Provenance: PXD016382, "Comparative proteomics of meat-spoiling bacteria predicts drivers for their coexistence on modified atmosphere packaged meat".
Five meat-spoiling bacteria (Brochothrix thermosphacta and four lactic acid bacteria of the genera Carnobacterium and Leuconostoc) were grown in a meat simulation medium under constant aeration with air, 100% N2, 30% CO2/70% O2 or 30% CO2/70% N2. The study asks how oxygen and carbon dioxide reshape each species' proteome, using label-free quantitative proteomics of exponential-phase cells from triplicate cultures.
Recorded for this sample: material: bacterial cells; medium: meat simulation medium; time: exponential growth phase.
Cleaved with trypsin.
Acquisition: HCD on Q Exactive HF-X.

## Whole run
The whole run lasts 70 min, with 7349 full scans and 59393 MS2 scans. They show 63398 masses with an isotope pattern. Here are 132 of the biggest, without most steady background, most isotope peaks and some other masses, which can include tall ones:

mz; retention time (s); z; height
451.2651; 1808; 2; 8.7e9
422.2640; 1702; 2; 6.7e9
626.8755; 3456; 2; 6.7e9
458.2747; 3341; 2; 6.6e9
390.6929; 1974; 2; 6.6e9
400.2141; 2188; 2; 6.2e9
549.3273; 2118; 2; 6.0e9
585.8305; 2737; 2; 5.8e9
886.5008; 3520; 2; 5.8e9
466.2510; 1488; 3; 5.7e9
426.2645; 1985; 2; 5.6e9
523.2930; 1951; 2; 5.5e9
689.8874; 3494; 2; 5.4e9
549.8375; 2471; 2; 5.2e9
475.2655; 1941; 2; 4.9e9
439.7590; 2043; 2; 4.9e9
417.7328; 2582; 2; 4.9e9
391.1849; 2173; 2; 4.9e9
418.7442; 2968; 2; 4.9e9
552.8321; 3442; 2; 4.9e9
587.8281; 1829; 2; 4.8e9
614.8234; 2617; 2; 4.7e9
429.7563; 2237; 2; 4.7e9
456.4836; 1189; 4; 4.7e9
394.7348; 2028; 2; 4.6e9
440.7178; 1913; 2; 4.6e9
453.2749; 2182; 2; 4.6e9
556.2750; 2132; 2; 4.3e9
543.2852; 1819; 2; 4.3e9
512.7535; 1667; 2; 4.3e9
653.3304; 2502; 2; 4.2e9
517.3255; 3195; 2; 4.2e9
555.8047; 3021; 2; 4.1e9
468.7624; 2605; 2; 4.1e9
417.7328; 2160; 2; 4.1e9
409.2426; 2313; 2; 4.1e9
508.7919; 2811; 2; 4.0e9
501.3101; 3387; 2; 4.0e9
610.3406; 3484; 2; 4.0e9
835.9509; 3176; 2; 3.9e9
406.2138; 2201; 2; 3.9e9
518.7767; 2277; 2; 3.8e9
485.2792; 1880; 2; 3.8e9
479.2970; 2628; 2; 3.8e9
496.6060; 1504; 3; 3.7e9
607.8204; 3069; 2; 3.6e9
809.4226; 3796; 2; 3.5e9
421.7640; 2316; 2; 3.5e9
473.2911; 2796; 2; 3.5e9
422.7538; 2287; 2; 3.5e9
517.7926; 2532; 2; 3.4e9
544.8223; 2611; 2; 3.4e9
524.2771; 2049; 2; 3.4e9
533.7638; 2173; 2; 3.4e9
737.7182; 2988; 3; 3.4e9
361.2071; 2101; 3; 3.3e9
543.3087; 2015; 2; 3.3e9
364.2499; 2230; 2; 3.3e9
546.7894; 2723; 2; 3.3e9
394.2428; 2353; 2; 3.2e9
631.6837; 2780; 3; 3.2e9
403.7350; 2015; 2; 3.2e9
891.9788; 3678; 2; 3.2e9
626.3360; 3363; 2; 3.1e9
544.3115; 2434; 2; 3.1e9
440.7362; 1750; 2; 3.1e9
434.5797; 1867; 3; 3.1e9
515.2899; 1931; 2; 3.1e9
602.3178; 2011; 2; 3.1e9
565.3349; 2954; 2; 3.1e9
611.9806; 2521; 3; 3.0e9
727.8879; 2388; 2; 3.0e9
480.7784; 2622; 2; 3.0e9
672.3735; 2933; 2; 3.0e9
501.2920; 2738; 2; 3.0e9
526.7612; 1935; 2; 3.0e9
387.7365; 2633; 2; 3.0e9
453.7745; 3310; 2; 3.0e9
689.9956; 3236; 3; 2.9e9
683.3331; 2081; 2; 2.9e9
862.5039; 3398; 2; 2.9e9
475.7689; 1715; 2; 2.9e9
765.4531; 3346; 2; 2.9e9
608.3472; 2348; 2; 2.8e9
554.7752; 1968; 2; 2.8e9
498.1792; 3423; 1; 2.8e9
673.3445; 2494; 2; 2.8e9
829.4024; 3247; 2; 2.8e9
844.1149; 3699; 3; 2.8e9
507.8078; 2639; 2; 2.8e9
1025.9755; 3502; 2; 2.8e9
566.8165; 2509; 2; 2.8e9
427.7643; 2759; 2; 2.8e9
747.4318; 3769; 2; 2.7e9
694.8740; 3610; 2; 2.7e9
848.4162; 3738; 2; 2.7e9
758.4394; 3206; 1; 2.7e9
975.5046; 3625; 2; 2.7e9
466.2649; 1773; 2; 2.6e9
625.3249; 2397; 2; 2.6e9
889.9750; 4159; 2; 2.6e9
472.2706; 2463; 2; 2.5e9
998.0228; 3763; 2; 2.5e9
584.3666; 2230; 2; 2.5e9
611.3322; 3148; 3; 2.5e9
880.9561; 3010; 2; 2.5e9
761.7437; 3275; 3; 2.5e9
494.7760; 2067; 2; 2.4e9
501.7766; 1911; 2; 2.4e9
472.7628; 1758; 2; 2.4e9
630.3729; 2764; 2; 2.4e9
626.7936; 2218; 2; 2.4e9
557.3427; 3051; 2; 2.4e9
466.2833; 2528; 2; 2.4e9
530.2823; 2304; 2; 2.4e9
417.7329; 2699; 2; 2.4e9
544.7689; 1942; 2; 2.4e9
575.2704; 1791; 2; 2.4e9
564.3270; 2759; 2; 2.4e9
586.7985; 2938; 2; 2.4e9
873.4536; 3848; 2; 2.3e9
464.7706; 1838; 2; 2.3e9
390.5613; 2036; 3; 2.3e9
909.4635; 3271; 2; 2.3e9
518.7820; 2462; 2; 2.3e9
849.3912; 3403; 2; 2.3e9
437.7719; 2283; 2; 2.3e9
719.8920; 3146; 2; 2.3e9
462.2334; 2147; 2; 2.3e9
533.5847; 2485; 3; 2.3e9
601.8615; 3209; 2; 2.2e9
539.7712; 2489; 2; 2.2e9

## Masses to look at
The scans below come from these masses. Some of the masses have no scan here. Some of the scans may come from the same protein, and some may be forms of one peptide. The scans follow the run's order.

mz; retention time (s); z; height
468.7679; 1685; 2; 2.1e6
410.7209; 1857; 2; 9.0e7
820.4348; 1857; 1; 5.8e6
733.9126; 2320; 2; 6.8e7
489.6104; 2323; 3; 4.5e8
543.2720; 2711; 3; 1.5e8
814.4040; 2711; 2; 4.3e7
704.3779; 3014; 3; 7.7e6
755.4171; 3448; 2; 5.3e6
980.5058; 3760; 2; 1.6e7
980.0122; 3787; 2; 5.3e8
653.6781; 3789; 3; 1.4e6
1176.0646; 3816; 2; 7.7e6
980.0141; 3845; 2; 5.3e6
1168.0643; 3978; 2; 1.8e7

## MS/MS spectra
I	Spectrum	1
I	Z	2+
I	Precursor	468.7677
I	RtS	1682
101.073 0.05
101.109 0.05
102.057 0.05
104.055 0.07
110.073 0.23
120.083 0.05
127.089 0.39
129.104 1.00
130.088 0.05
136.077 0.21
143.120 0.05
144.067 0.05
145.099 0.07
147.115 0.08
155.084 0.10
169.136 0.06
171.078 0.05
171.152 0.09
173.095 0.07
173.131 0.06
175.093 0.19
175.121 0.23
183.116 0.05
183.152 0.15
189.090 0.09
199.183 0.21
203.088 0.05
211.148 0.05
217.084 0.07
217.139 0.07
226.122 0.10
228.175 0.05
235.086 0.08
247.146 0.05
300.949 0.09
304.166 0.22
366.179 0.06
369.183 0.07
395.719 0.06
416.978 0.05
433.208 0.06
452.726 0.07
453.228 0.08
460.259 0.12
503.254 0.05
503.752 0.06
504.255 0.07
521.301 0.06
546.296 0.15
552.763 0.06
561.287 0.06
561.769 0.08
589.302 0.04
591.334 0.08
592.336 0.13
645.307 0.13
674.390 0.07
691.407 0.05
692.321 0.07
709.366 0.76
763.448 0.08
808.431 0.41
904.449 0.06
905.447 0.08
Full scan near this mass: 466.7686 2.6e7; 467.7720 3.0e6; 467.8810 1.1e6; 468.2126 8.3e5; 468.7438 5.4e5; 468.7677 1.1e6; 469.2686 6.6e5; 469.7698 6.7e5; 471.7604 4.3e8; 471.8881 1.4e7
Top candidate: KVYLEER
Assignment confidence: confident
Assigned peaks: 709.366 (y5), 808.431 (y6), 175.121 (y1), 304.166 (y2), 136.077 (imm(Y)), 546.296 (y4), 460.259 (prec-NH3 2+), 433.208 (y3), 211.148 (b2-NH3), 101.109 (a1), 102.057 (imm(E)), 228.175 (b2)

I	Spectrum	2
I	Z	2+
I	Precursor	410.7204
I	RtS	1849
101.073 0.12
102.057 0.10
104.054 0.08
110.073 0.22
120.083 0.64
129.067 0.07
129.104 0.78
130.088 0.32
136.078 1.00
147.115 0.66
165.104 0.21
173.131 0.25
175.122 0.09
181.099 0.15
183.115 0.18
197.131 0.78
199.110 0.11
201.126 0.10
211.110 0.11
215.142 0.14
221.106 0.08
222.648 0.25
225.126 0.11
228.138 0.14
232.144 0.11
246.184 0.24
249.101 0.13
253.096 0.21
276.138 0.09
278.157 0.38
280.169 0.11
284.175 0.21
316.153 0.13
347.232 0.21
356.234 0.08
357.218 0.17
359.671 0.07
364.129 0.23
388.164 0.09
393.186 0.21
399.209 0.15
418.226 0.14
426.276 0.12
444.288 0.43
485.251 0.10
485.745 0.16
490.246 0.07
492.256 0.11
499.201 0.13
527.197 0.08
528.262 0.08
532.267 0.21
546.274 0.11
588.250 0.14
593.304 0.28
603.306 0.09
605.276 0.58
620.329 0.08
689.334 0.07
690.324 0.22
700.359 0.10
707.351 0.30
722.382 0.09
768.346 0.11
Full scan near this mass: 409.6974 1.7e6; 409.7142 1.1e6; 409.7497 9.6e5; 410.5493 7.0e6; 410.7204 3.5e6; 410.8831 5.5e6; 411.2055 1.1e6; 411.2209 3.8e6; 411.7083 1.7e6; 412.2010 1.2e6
Top candidate: LNTVDMK
Assignment confidence: confident
Assigned peaks: 129.104 (y1-H2O), 147.115 (y1), 278.157 (y2), 130.088 (y1-NH3), 707.351 (y6), 593.304 (y5), 690.324 (y6-NH3), 393.186 (y3), 228.138 (b2), 316.153 (internal TVD), 211.110 (b2-NH3), 492.256 (y4), 104.054 (imm(M)), 689.334 (y6-H2O)

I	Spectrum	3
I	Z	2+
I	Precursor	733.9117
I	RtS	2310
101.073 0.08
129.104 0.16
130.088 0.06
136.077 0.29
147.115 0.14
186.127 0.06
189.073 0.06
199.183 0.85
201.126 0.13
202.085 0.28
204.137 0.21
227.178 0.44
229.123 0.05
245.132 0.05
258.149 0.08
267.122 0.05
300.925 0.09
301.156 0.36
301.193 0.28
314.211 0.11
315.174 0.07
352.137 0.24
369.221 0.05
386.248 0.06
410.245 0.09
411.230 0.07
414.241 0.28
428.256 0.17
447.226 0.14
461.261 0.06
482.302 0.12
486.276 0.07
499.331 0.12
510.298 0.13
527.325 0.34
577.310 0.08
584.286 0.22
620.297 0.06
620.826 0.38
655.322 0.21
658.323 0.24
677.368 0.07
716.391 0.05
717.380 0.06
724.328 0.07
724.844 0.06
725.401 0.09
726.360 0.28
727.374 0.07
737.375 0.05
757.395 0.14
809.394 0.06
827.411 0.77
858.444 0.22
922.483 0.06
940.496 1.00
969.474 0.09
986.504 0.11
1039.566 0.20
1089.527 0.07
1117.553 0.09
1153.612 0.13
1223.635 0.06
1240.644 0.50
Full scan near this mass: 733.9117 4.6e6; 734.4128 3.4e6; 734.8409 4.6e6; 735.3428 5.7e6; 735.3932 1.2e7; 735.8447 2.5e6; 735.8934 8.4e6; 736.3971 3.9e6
Top candidate: LISNVITAAHNEGK
Assignment confidence: confident
Assigned peaks: 940.496 (y9), 199.183 (a2), 827.411 (y8), 1240.644 (y12), 227.178 (b2), 620.826 (y12 2+), 301.156 (internal SNV), 527.325 (b5), 202.085 (internal SN), 726.360 (y7), 414.241 (internal ISNV), 584.286 (y5), 204.137 (y2), 655.322 (y6), 1039.566 (y10), 428.256 (b4), 129.104 (y1-H2O), 447.226 (y4), 147.115 (y1), 510.298 (b5-NH3), 201.126 (internal IS), 1153.612 (y11), 499.331 (a5), 314.211 (b3), 725.401 (prec-NH3 2+), 410.245 (b4-H2O), 577.310 (y11 2+), 677.368 (y13 2+), 411.230 (b4-NH3), 809.394 (y8-H2O), 922.483 (y9-H2O), 186.127 (y2-H2O), 130.088 (y1-NH3)
Probably co-isolated: GMYMQTVGDANPGK (2+, m/z 734.84): 189.073 (b2), 301.193 (y3), 352.137 (b3), 486.276 (y5), 658.323 (y7), 757.395 (y8), 858.444 (y9), 986.504 (y10)

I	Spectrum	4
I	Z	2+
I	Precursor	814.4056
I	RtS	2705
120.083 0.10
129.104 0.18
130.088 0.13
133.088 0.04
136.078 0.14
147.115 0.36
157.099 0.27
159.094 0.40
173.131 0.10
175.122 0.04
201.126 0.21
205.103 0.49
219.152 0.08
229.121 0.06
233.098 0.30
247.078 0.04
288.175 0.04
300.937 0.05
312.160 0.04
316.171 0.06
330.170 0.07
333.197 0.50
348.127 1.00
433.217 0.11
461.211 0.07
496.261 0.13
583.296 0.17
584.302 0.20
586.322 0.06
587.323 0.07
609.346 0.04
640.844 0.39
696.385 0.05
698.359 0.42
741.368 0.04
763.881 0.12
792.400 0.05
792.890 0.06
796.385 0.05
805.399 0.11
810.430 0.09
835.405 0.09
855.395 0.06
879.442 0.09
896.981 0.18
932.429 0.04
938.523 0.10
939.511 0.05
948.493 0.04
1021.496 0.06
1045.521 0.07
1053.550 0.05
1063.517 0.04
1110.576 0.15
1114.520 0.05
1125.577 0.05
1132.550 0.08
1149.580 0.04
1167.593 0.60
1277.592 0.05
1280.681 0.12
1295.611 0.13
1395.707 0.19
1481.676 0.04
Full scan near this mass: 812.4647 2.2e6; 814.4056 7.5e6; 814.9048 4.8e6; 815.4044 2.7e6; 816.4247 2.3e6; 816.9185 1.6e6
Top candidate: TMDIGGDKNLSYWK
Assignment confidence: confident
Assigned peaks: 348.127 (b3), 1167.593 (y10), 333.197 (y2), 205.103 (a2), 698.359 (y12 2+), 159.094 (imm(W)), 640.844 (y11 2+), 147.115 (y1), 233.098 (b2), 201.126 (internal LS), 584.302 (y10 2+), 1395.707 (y12), 129.104 (y1-H2O), 583.296 (y4), 1110.576 (y9), 136.078 (imm(Y)), 130.088 (y1-NH3), 496.261 (y3), 1295.611 (b12), 1280.681 (y11), 763.881 (y13 2+), 805.399 (prec-H2O 2+), 433.217 (a4), 938.523 (y7), 173.131 (internal LS-CO), 810.430 (y6), 1132.550 (b11), 461.211 (b4), 1045.521 (b10), 316.171 (y2-NH3), 229.121 (internal DI), 1053.550 (y8), 696.385 (y5), 1277.592 (b12-H2O), 247.078 (internal MD), 1149.580 (y10-H2O), 932.429 (b9)

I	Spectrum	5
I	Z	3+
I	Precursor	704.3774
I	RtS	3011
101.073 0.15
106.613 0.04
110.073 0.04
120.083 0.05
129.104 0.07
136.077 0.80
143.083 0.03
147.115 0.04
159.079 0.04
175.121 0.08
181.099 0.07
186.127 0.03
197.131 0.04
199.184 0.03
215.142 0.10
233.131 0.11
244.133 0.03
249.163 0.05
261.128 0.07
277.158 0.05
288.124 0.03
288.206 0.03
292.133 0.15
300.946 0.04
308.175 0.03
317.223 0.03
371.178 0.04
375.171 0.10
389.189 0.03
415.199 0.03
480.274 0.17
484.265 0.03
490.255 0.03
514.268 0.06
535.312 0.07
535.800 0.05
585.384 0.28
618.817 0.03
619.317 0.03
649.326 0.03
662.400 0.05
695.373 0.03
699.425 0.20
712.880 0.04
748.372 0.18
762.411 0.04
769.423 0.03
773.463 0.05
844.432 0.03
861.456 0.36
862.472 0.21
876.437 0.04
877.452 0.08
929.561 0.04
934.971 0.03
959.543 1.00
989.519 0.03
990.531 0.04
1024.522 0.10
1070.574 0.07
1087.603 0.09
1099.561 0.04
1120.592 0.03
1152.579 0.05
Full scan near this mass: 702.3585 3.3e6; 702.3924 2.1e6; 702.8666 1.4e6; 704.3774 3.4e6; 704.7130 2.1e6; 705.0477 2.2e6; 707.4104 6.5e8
Top candidate: GNDKVAYLYQPYNPSILR
Assignment confidence: confident
Assigned peaks: 959.543 (y8), 136.077 (imm(Y)), 861.456 (b8), 585.384 (y5), 699.425 (y6), 748.372 (b7), 480.274 (y8 2+), 292.133 (internal YQ), 101.073 (imm(Q)), 233.131 (internal PY-CO), 375.171 (internal PYN), 1024.522 (b9), 1087.603 (y9), 175.121 (y1), 1070.574 (y9-NH3), 261.128 (internal PY), 514.268 (b5), 249.163 (internal YL-CO), 1152.579 (b10), 277.158 (internal YL), 844.432 (b8-NH3), 415.199 (b4), 244.133 (internal DK), 389.189 (internal YQP), 288.206 (y2)

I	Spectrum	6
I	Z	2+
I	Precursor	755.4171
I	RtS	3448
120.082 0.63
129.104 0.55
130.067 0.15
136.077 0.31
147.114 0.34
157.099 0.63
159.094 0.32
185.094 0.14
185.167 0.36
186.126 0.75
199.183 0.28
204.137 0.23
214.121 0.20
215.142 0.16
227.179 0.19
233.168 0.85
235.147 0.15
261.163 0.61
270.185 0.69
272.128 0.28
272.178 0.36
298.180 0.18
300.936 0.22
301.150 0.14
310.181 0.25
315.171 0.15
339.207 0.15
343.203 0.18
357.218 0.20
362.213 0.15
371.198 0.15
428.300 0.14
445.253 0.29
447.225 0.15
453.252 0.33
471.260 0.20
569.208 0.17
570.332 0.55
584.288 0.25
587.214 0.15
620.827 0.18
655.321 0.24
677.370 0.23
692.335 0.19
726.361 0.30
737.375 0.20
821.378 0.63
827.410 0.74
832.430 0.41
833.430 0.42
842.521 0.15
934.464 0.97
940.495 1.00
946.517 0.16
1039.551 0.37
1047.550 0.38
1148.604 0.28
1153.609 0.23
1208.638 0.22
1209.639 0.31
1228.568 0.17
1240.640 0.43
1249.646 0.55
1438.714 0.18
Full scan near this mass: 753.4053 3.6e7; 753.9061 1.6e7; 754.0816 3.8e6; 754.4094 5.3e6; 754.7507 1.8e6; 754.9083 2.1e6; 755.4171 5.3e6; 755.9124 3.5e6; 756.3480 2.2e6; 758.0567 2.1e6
Relative to scan 3, this peptide measures about 43.01 Da heavier. Recurring here: scan 3's y6, y7, y8, y9, y11, y12, y12 2+ and y13 2+. Shifted by that mass: that scan's b2 to 270.185, b3 to 357.218, b4 to 471.260, b5 to 570.332.
Top candidate: (+43.01)-LISNVITAAHNEGK
Assignment confidence: fairly confident
Assigned peaks: 940.495 (y9), 186.126 (y2-H2O), 827.410 (y8), 270.185 (b2), 157.099 (b1), 570.332 (b5), 129.104 (a1), 1240.640 (y12), 147.114 (y1), 453.252 (b4-H2O), 726.361 (y7), 584.288 (y5), 655.321 (y6), 677.370 (y13 2+), 1153.609 (y11), 204.137 (y2), 471.260 (b4), 357.218 (b3), 620.827 (y12 2+), 339.207 (b3-H2O), 447.225 (y4), 315.171 (y3-H2O)

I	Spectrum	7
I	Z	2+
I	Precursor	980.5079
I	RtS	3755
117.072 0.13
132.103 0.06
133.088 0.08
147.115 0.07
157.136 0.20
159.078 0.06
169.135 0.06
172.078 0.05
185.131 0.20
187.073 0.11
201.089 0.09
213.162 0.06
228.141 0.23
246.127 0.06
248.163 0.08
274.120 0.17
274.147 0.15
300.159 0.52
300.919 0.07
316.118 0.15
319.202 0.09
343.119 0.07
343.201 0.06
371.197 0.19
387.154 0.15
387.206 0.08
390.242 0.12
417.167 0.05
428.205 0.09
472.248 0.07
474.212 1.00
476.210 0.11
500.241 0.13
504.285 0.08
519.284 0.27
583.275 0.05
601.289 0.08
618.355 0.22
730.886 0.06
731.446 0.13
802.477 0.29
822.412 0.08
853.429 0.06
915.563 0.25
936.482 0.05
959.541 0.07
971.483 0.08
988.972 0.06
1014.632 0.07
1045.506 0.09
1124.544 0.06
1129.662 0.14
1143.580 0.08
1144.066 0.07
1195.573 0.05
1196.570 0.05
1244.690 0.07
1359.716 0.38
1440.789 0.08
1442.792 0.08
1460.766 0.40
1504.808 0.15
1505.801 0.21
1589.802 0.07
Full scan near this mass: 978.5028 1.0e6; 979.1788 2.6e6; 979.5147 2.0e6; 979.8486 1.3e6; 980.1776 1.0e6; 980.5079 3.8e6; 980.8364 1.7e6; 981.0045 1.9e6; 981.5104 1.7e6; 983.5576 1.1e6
Top candidate: ALDAETN(+0.98)DDVIALVEAATK
Assignment confidence: confident
Assigned peaks: 300.159 (b3), 1460.766 (y14), 1359.716 (y13), 802.477 (y8), 519.284 (y5), 915.563 (y9), 618.355 (y6), 185.131 (b2), 157.136 (a2), 371.197 (b4), 316.118 (internal DAE), 1129.662 (y11), 500.241 (b5), 731.446 (y7), 390.242 (y4), 187.073 (internal DA), 201.089 (internal AE), 319.202 (y3), 248.163 (y2), 601.289 (b6), 822.412 (y16-NH3 2+), 1589.802 (y15), 1014.632 (y10), 147.115 (y1), 1244.690 (y12), 472.248 (a5), 730.886 (y14 2+), 159.078 (internal DA-CO), 213.162 (internal VI), 343.201 (a4), 583.275 (b6-H2O), 417.167 (internal DAET)

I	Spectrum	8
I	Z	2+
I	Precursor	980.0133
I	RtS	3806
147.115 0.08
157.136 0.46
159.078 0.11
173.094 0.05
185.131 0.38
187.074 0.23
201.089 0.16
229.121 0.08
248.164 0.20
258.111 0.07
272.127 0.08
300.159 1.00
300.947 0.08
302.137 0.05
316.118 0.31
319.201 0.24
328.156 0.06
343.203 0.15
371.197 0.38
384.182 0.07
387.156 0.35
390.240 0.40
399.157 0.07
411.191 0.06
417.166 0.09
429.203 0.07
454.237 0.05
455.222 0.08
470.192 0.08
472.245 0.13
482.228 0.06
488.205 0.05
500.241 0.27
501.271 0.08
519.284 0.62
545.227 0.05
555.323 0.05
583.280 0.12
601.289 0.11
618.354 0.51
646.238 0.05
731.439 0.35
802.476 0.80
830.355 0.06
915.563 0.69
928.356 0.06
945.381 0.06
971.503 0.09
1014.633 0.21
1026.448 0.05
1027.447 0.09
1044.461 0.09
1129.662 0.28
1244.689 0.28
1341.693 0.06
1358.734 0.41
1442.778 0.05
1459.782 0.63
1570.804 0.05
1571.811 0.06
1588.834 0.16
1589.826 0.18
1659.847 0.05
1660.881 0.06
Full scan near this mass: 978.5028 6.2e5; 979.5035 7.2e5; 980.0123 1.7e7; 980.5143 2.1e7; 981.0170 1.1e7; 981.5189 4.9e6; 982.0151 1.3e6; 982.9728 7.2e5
Relative to scan 7, the neutral mass is about 0.99 Da lighter. The peaks in common include that scan's y5, y6, y7, y8, y9, y10, y11 and y12. Shifted by that mass: that scan's y13 to 1358.734, y14 to 1459.782, y15 to 1588.834.
Top candidate: ALDAETNDDVIALVEAATK
Assignment confidence: confident
Assigned peaks: 300.159 (b3), 802.476 (y8), 915.563 (y9), 1459.782 (y14), 519.284 (y5), 618.354 (y6), 157.136 (a2), 1358.734 (y13), 390.240 (y4), 185.131 (b2), 371.197 (b4), 731.439 (y7), 316.118 (internal DAE), 1244.689 (y12), 1129.662 (y11), 500.241 (b5), 319.201 (y3), 187.074 (internal DA), 1014.633 (y10), 248.164 (y2), 1589.826 (y15 M+1), 1588.834 (y15), 201.089 (internal AE), 343.203 (a4), 472.245 (a5), 583.280 (b6-H2O), 601.289 (b6), 159.078 (internal DA-CO), 1044.461 (b10), 971.503 (prec-NH3 2+), 417.166 (internal DAET), 147.115 (y1), 229.121 (internal LD), 501.271 (y5-H2O), 272.127 (internal EAA), 429.203 (internal LDAE), 928.356 (b9-NH3), 482.228 (b5-H2O), 1571.811 (y15-NH3), 830.355 (b8), 302.137 (internal AET), 1570.804 (y15-H2O), 173.094 (internal AT), 1026.448 (b10-H2O)

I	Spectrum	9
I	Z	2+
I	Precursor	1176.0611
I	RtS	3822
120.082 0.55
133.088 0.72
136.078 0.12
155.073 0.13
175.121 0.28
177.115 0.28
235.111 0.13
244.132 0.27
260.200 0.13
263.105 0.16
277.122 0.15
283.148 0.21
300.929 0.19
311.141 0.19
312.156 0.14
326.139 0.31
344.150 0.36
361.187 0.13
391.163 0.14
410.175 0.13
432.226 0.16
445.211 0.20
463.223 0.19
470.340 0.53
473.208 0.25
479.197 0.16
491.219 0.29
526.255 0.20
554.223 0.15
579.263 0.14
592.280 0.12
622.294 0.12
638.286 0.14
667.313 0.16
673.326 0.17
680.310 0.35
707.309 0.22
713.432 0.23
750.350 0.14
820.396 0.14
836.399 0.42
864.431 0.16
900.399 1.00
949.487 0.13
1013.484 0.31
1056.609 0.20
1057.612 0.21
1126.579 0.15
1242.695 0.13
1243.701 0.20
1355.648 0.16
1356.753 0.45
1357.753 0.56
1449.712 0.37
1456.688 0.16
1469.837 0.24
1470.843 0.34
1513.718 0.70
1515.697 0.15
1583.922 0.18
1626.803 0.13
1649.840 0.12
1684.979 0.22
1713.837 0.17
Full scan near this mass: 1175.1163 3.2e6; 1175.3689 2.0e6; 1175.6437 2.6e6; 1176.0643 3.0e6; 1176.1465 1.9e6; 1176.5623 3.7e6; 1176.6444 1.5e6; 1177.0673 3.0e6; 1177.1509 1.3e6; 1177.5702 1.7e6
Top candidate: EVDFFSIGTNDLIGYTM(+15.99)AADR
Assignment confidence: confident
Assigned peaks: 900.399 (y8), 1513.718 (y14), 120.082 (imm(F)), 836.399 (y8-CH4SO), 1449.712 (y14-CH4SO), 344.150 (b3), 680.310 (y6), 326.139 (b3-H2O), 1013.484 (y9), 491.219 (b4), 175.121 (y1), 473.208 (b4-H2O), 707.309 (b6-H2O), 463.223 (a4), 1713.837 (y16), 1456.688 (y13), 432.226 (y4), 1355.648 (y12), 1126.579 (y10), 820.396 (b7-H2O), 579.263 (y5), 638.286 (b5), 949.487 (y9-CH4SO), 410.175 (internal DFF), 361.187 (y3), 1626.803 (y15), 136.078 (imm(Y)), 1649.840 (y16-CH4SO)

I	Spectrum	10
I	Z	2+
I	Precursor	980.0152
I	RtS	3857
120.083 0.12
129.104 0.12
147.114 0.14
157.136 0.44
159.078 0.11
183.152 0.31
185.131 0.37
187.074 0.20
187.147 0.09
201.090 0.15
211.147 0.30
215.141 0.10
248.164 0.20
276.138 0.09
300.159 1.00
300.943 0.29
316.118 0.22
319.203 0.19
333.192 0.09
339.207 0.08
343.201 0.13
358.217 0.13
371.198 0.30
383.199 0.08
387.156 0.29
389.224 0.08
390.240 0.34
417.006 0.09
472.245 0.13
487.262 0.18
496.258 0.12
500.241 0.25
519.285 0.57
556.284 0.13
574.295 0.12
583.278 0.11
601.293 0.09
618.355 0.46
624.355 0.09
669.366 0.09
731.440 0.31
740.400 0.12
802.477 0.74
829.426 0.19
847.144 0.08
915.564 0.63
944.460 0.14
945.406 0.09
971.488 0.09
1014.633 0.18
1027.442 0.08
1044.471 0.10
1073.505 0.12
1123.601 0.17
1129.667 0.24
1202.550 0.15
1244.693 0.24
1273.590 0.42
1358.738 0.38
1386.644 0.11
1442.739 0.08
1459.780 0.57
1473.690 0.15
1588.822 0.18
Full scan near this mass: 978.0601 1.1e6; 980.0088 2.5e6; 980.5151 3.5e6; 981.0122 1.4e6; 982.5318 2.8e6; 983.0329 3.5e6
The same precursor as scan 8. Recurring here: that scan's y8, y9, y10, y11, y12, y13, y14 and y15.
Top candidate: ALDAETNDDVIALVEAATK
Assignment confidence: confident
Assigned peaks: 300.159 (b3), 802.477 (y8), 915.564 (y9), 519.285 (y5), 1459.780 (y14), 618.355 (y6), 157.136 (a2), 1358.738 (y13), 185.131 (b2), 390.240 (y4), 731.440 (y7), 371.198 (b4), 500.241 (b5), 1129.667 (y11), 1244.693 (y12), 316.118 (internal DAE), 187.074 (internal DA), 248.164 (y2), 319.203 (y3), 1588.822 (y15), 1014.633 (y10), 201.090 (internal AE), 147.114 (y1), 472.245 (a5), 343.201 (a4), 129.104 (y1-H2O), 159.078 (internal DA-CO), 583.278 (b6-H2O), 1044.471 (b10), 601.293 (b6), 1027.442 (b10-NH3)

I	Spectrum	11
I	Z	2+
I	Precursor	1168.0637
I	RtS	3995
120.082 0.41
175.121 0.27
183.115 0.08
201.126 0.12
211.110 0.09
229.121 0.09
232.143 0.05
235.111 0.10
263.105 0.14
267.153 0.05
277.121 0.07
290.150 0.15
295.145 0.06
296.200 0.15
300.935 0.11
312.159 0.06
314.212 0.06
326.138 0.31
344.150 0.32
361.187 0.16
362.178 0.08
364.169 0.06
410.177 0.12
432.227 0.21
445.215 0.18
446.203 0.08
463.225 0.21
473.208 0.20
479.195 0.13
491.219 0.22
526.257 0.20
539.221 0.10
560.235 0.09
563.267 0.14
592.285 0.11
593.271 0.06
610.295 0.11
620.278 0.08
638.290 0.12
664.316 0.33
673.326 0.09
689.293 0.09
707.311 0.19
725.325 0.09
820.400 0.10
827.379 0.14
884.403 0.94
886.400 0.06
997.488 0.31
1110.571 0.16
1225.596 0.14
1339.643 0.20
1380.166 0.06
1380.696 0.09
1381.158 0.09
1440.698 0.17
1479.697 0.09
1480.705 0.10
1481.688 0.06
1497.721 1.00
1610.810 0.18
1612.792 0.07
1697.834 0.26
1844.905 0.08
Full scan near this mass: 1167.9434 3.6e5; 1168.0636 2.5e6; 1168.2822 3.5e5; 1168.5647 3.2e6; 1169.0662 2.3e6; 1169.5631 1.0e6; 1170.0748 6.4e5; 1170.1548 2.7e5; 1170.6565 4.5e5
Compared with scan 9, this peptide measures about 15.99 Da lighter. Recurring here: scan 9's b3, b4, b5, y1, y3 and y4. Moved by the same mass: scan 9's y5 to 563.267, y6 to 664.316, y8 to 884.403, y9 to 997.488, y10 to 1110.571.
Top candidate: EVDFFSIGTNDLIGYTMAADR
Assignment confidence: confident
Assigned peaks: 1497.721 (y14), 884.403 (y8), 120.082 (imm(F)), 664.316 (y6), 344.150 (b3), 997.488 (y9), 326.138 (b3-H2O), 175.121 (y1), 1697.834 (y16), 491.219 (b4), 432.227 (y4), 463.225 (a4), 1339.643 (y12), 473.208 (b4-H2O), 707.311 (b6-H2O), 1610.810 (y15), 1440.698 (y13), 361.187 (y3), 1110.571 (y10), 290.150 (y2), 563.267 (y5), 1225.596 (y11), 263.105 (internal DF), 827.379 (y7), 410.177 (internal DFF), 638.290 (b5), 201.126 (a2), 610.295 (a5), 235.111 (internal FS), 1480.705 (y14-H2O M+1), 820.400 (b7-H2O), 1479.697 (y14-H2O), 211.110 (b2-H2O), 229.121 (b2), 725.325 (b6), 362.178 (internal VDF), 1844.905 (y17), 620.278 (b5-H2O)

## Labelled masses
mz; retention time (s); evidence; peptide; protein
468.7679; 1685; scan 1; KVYLEER; ptsP
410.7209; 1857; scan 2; LNTVDMK; ptsP
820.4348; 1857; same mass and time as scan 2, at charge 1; LNTVDMK; ptsP
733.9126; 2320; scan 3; LISNVITAAHNEGK; ptsP
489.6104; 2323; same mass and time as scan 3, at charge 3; LISNVITAAHNEGK; ptsP
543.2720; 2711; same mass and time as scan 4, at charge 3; TMDIGGDKNLSYWK; ptsP
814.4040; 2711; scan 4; TMDIGGDKNLSYWK; ptsP
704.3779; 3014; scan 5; GNDKVAYLYQPYNPSILR; ptsP
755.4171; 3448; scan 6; (+43.01)-LISNVITAAHNEGK; ptsP
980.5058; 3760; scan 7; ALDAETN(+0.98)DDVIALVEAATK; ptsP
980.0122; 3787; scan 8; ALDAETNDDVIALVEAATK; ptsP
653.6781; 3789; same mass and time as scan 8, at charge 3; ALDAETNDDVIALVEAATK; ptsP
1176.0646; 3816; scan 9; EVDFFSIGTNDLIGYTM(+15.99)AADR; ptsP
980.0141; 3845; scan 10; ALDAETNDDVIALVEAATK; ptsP
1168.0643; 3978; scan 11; EVDFFSIGTNDLIGYTMAADR; ptsP

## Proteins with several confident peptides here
- Scans 1, 2, 3, 4, 5, 6, 7, 8, 9, 10 and 11: 7 peptides of Phosphoenolpyruvate-protein phosphotransferase (ptsP, A0A9Q3SWL9). These scans cover residues 335-348, 406-412, 446-498, 541-547 and 553-571 of its 571 residues.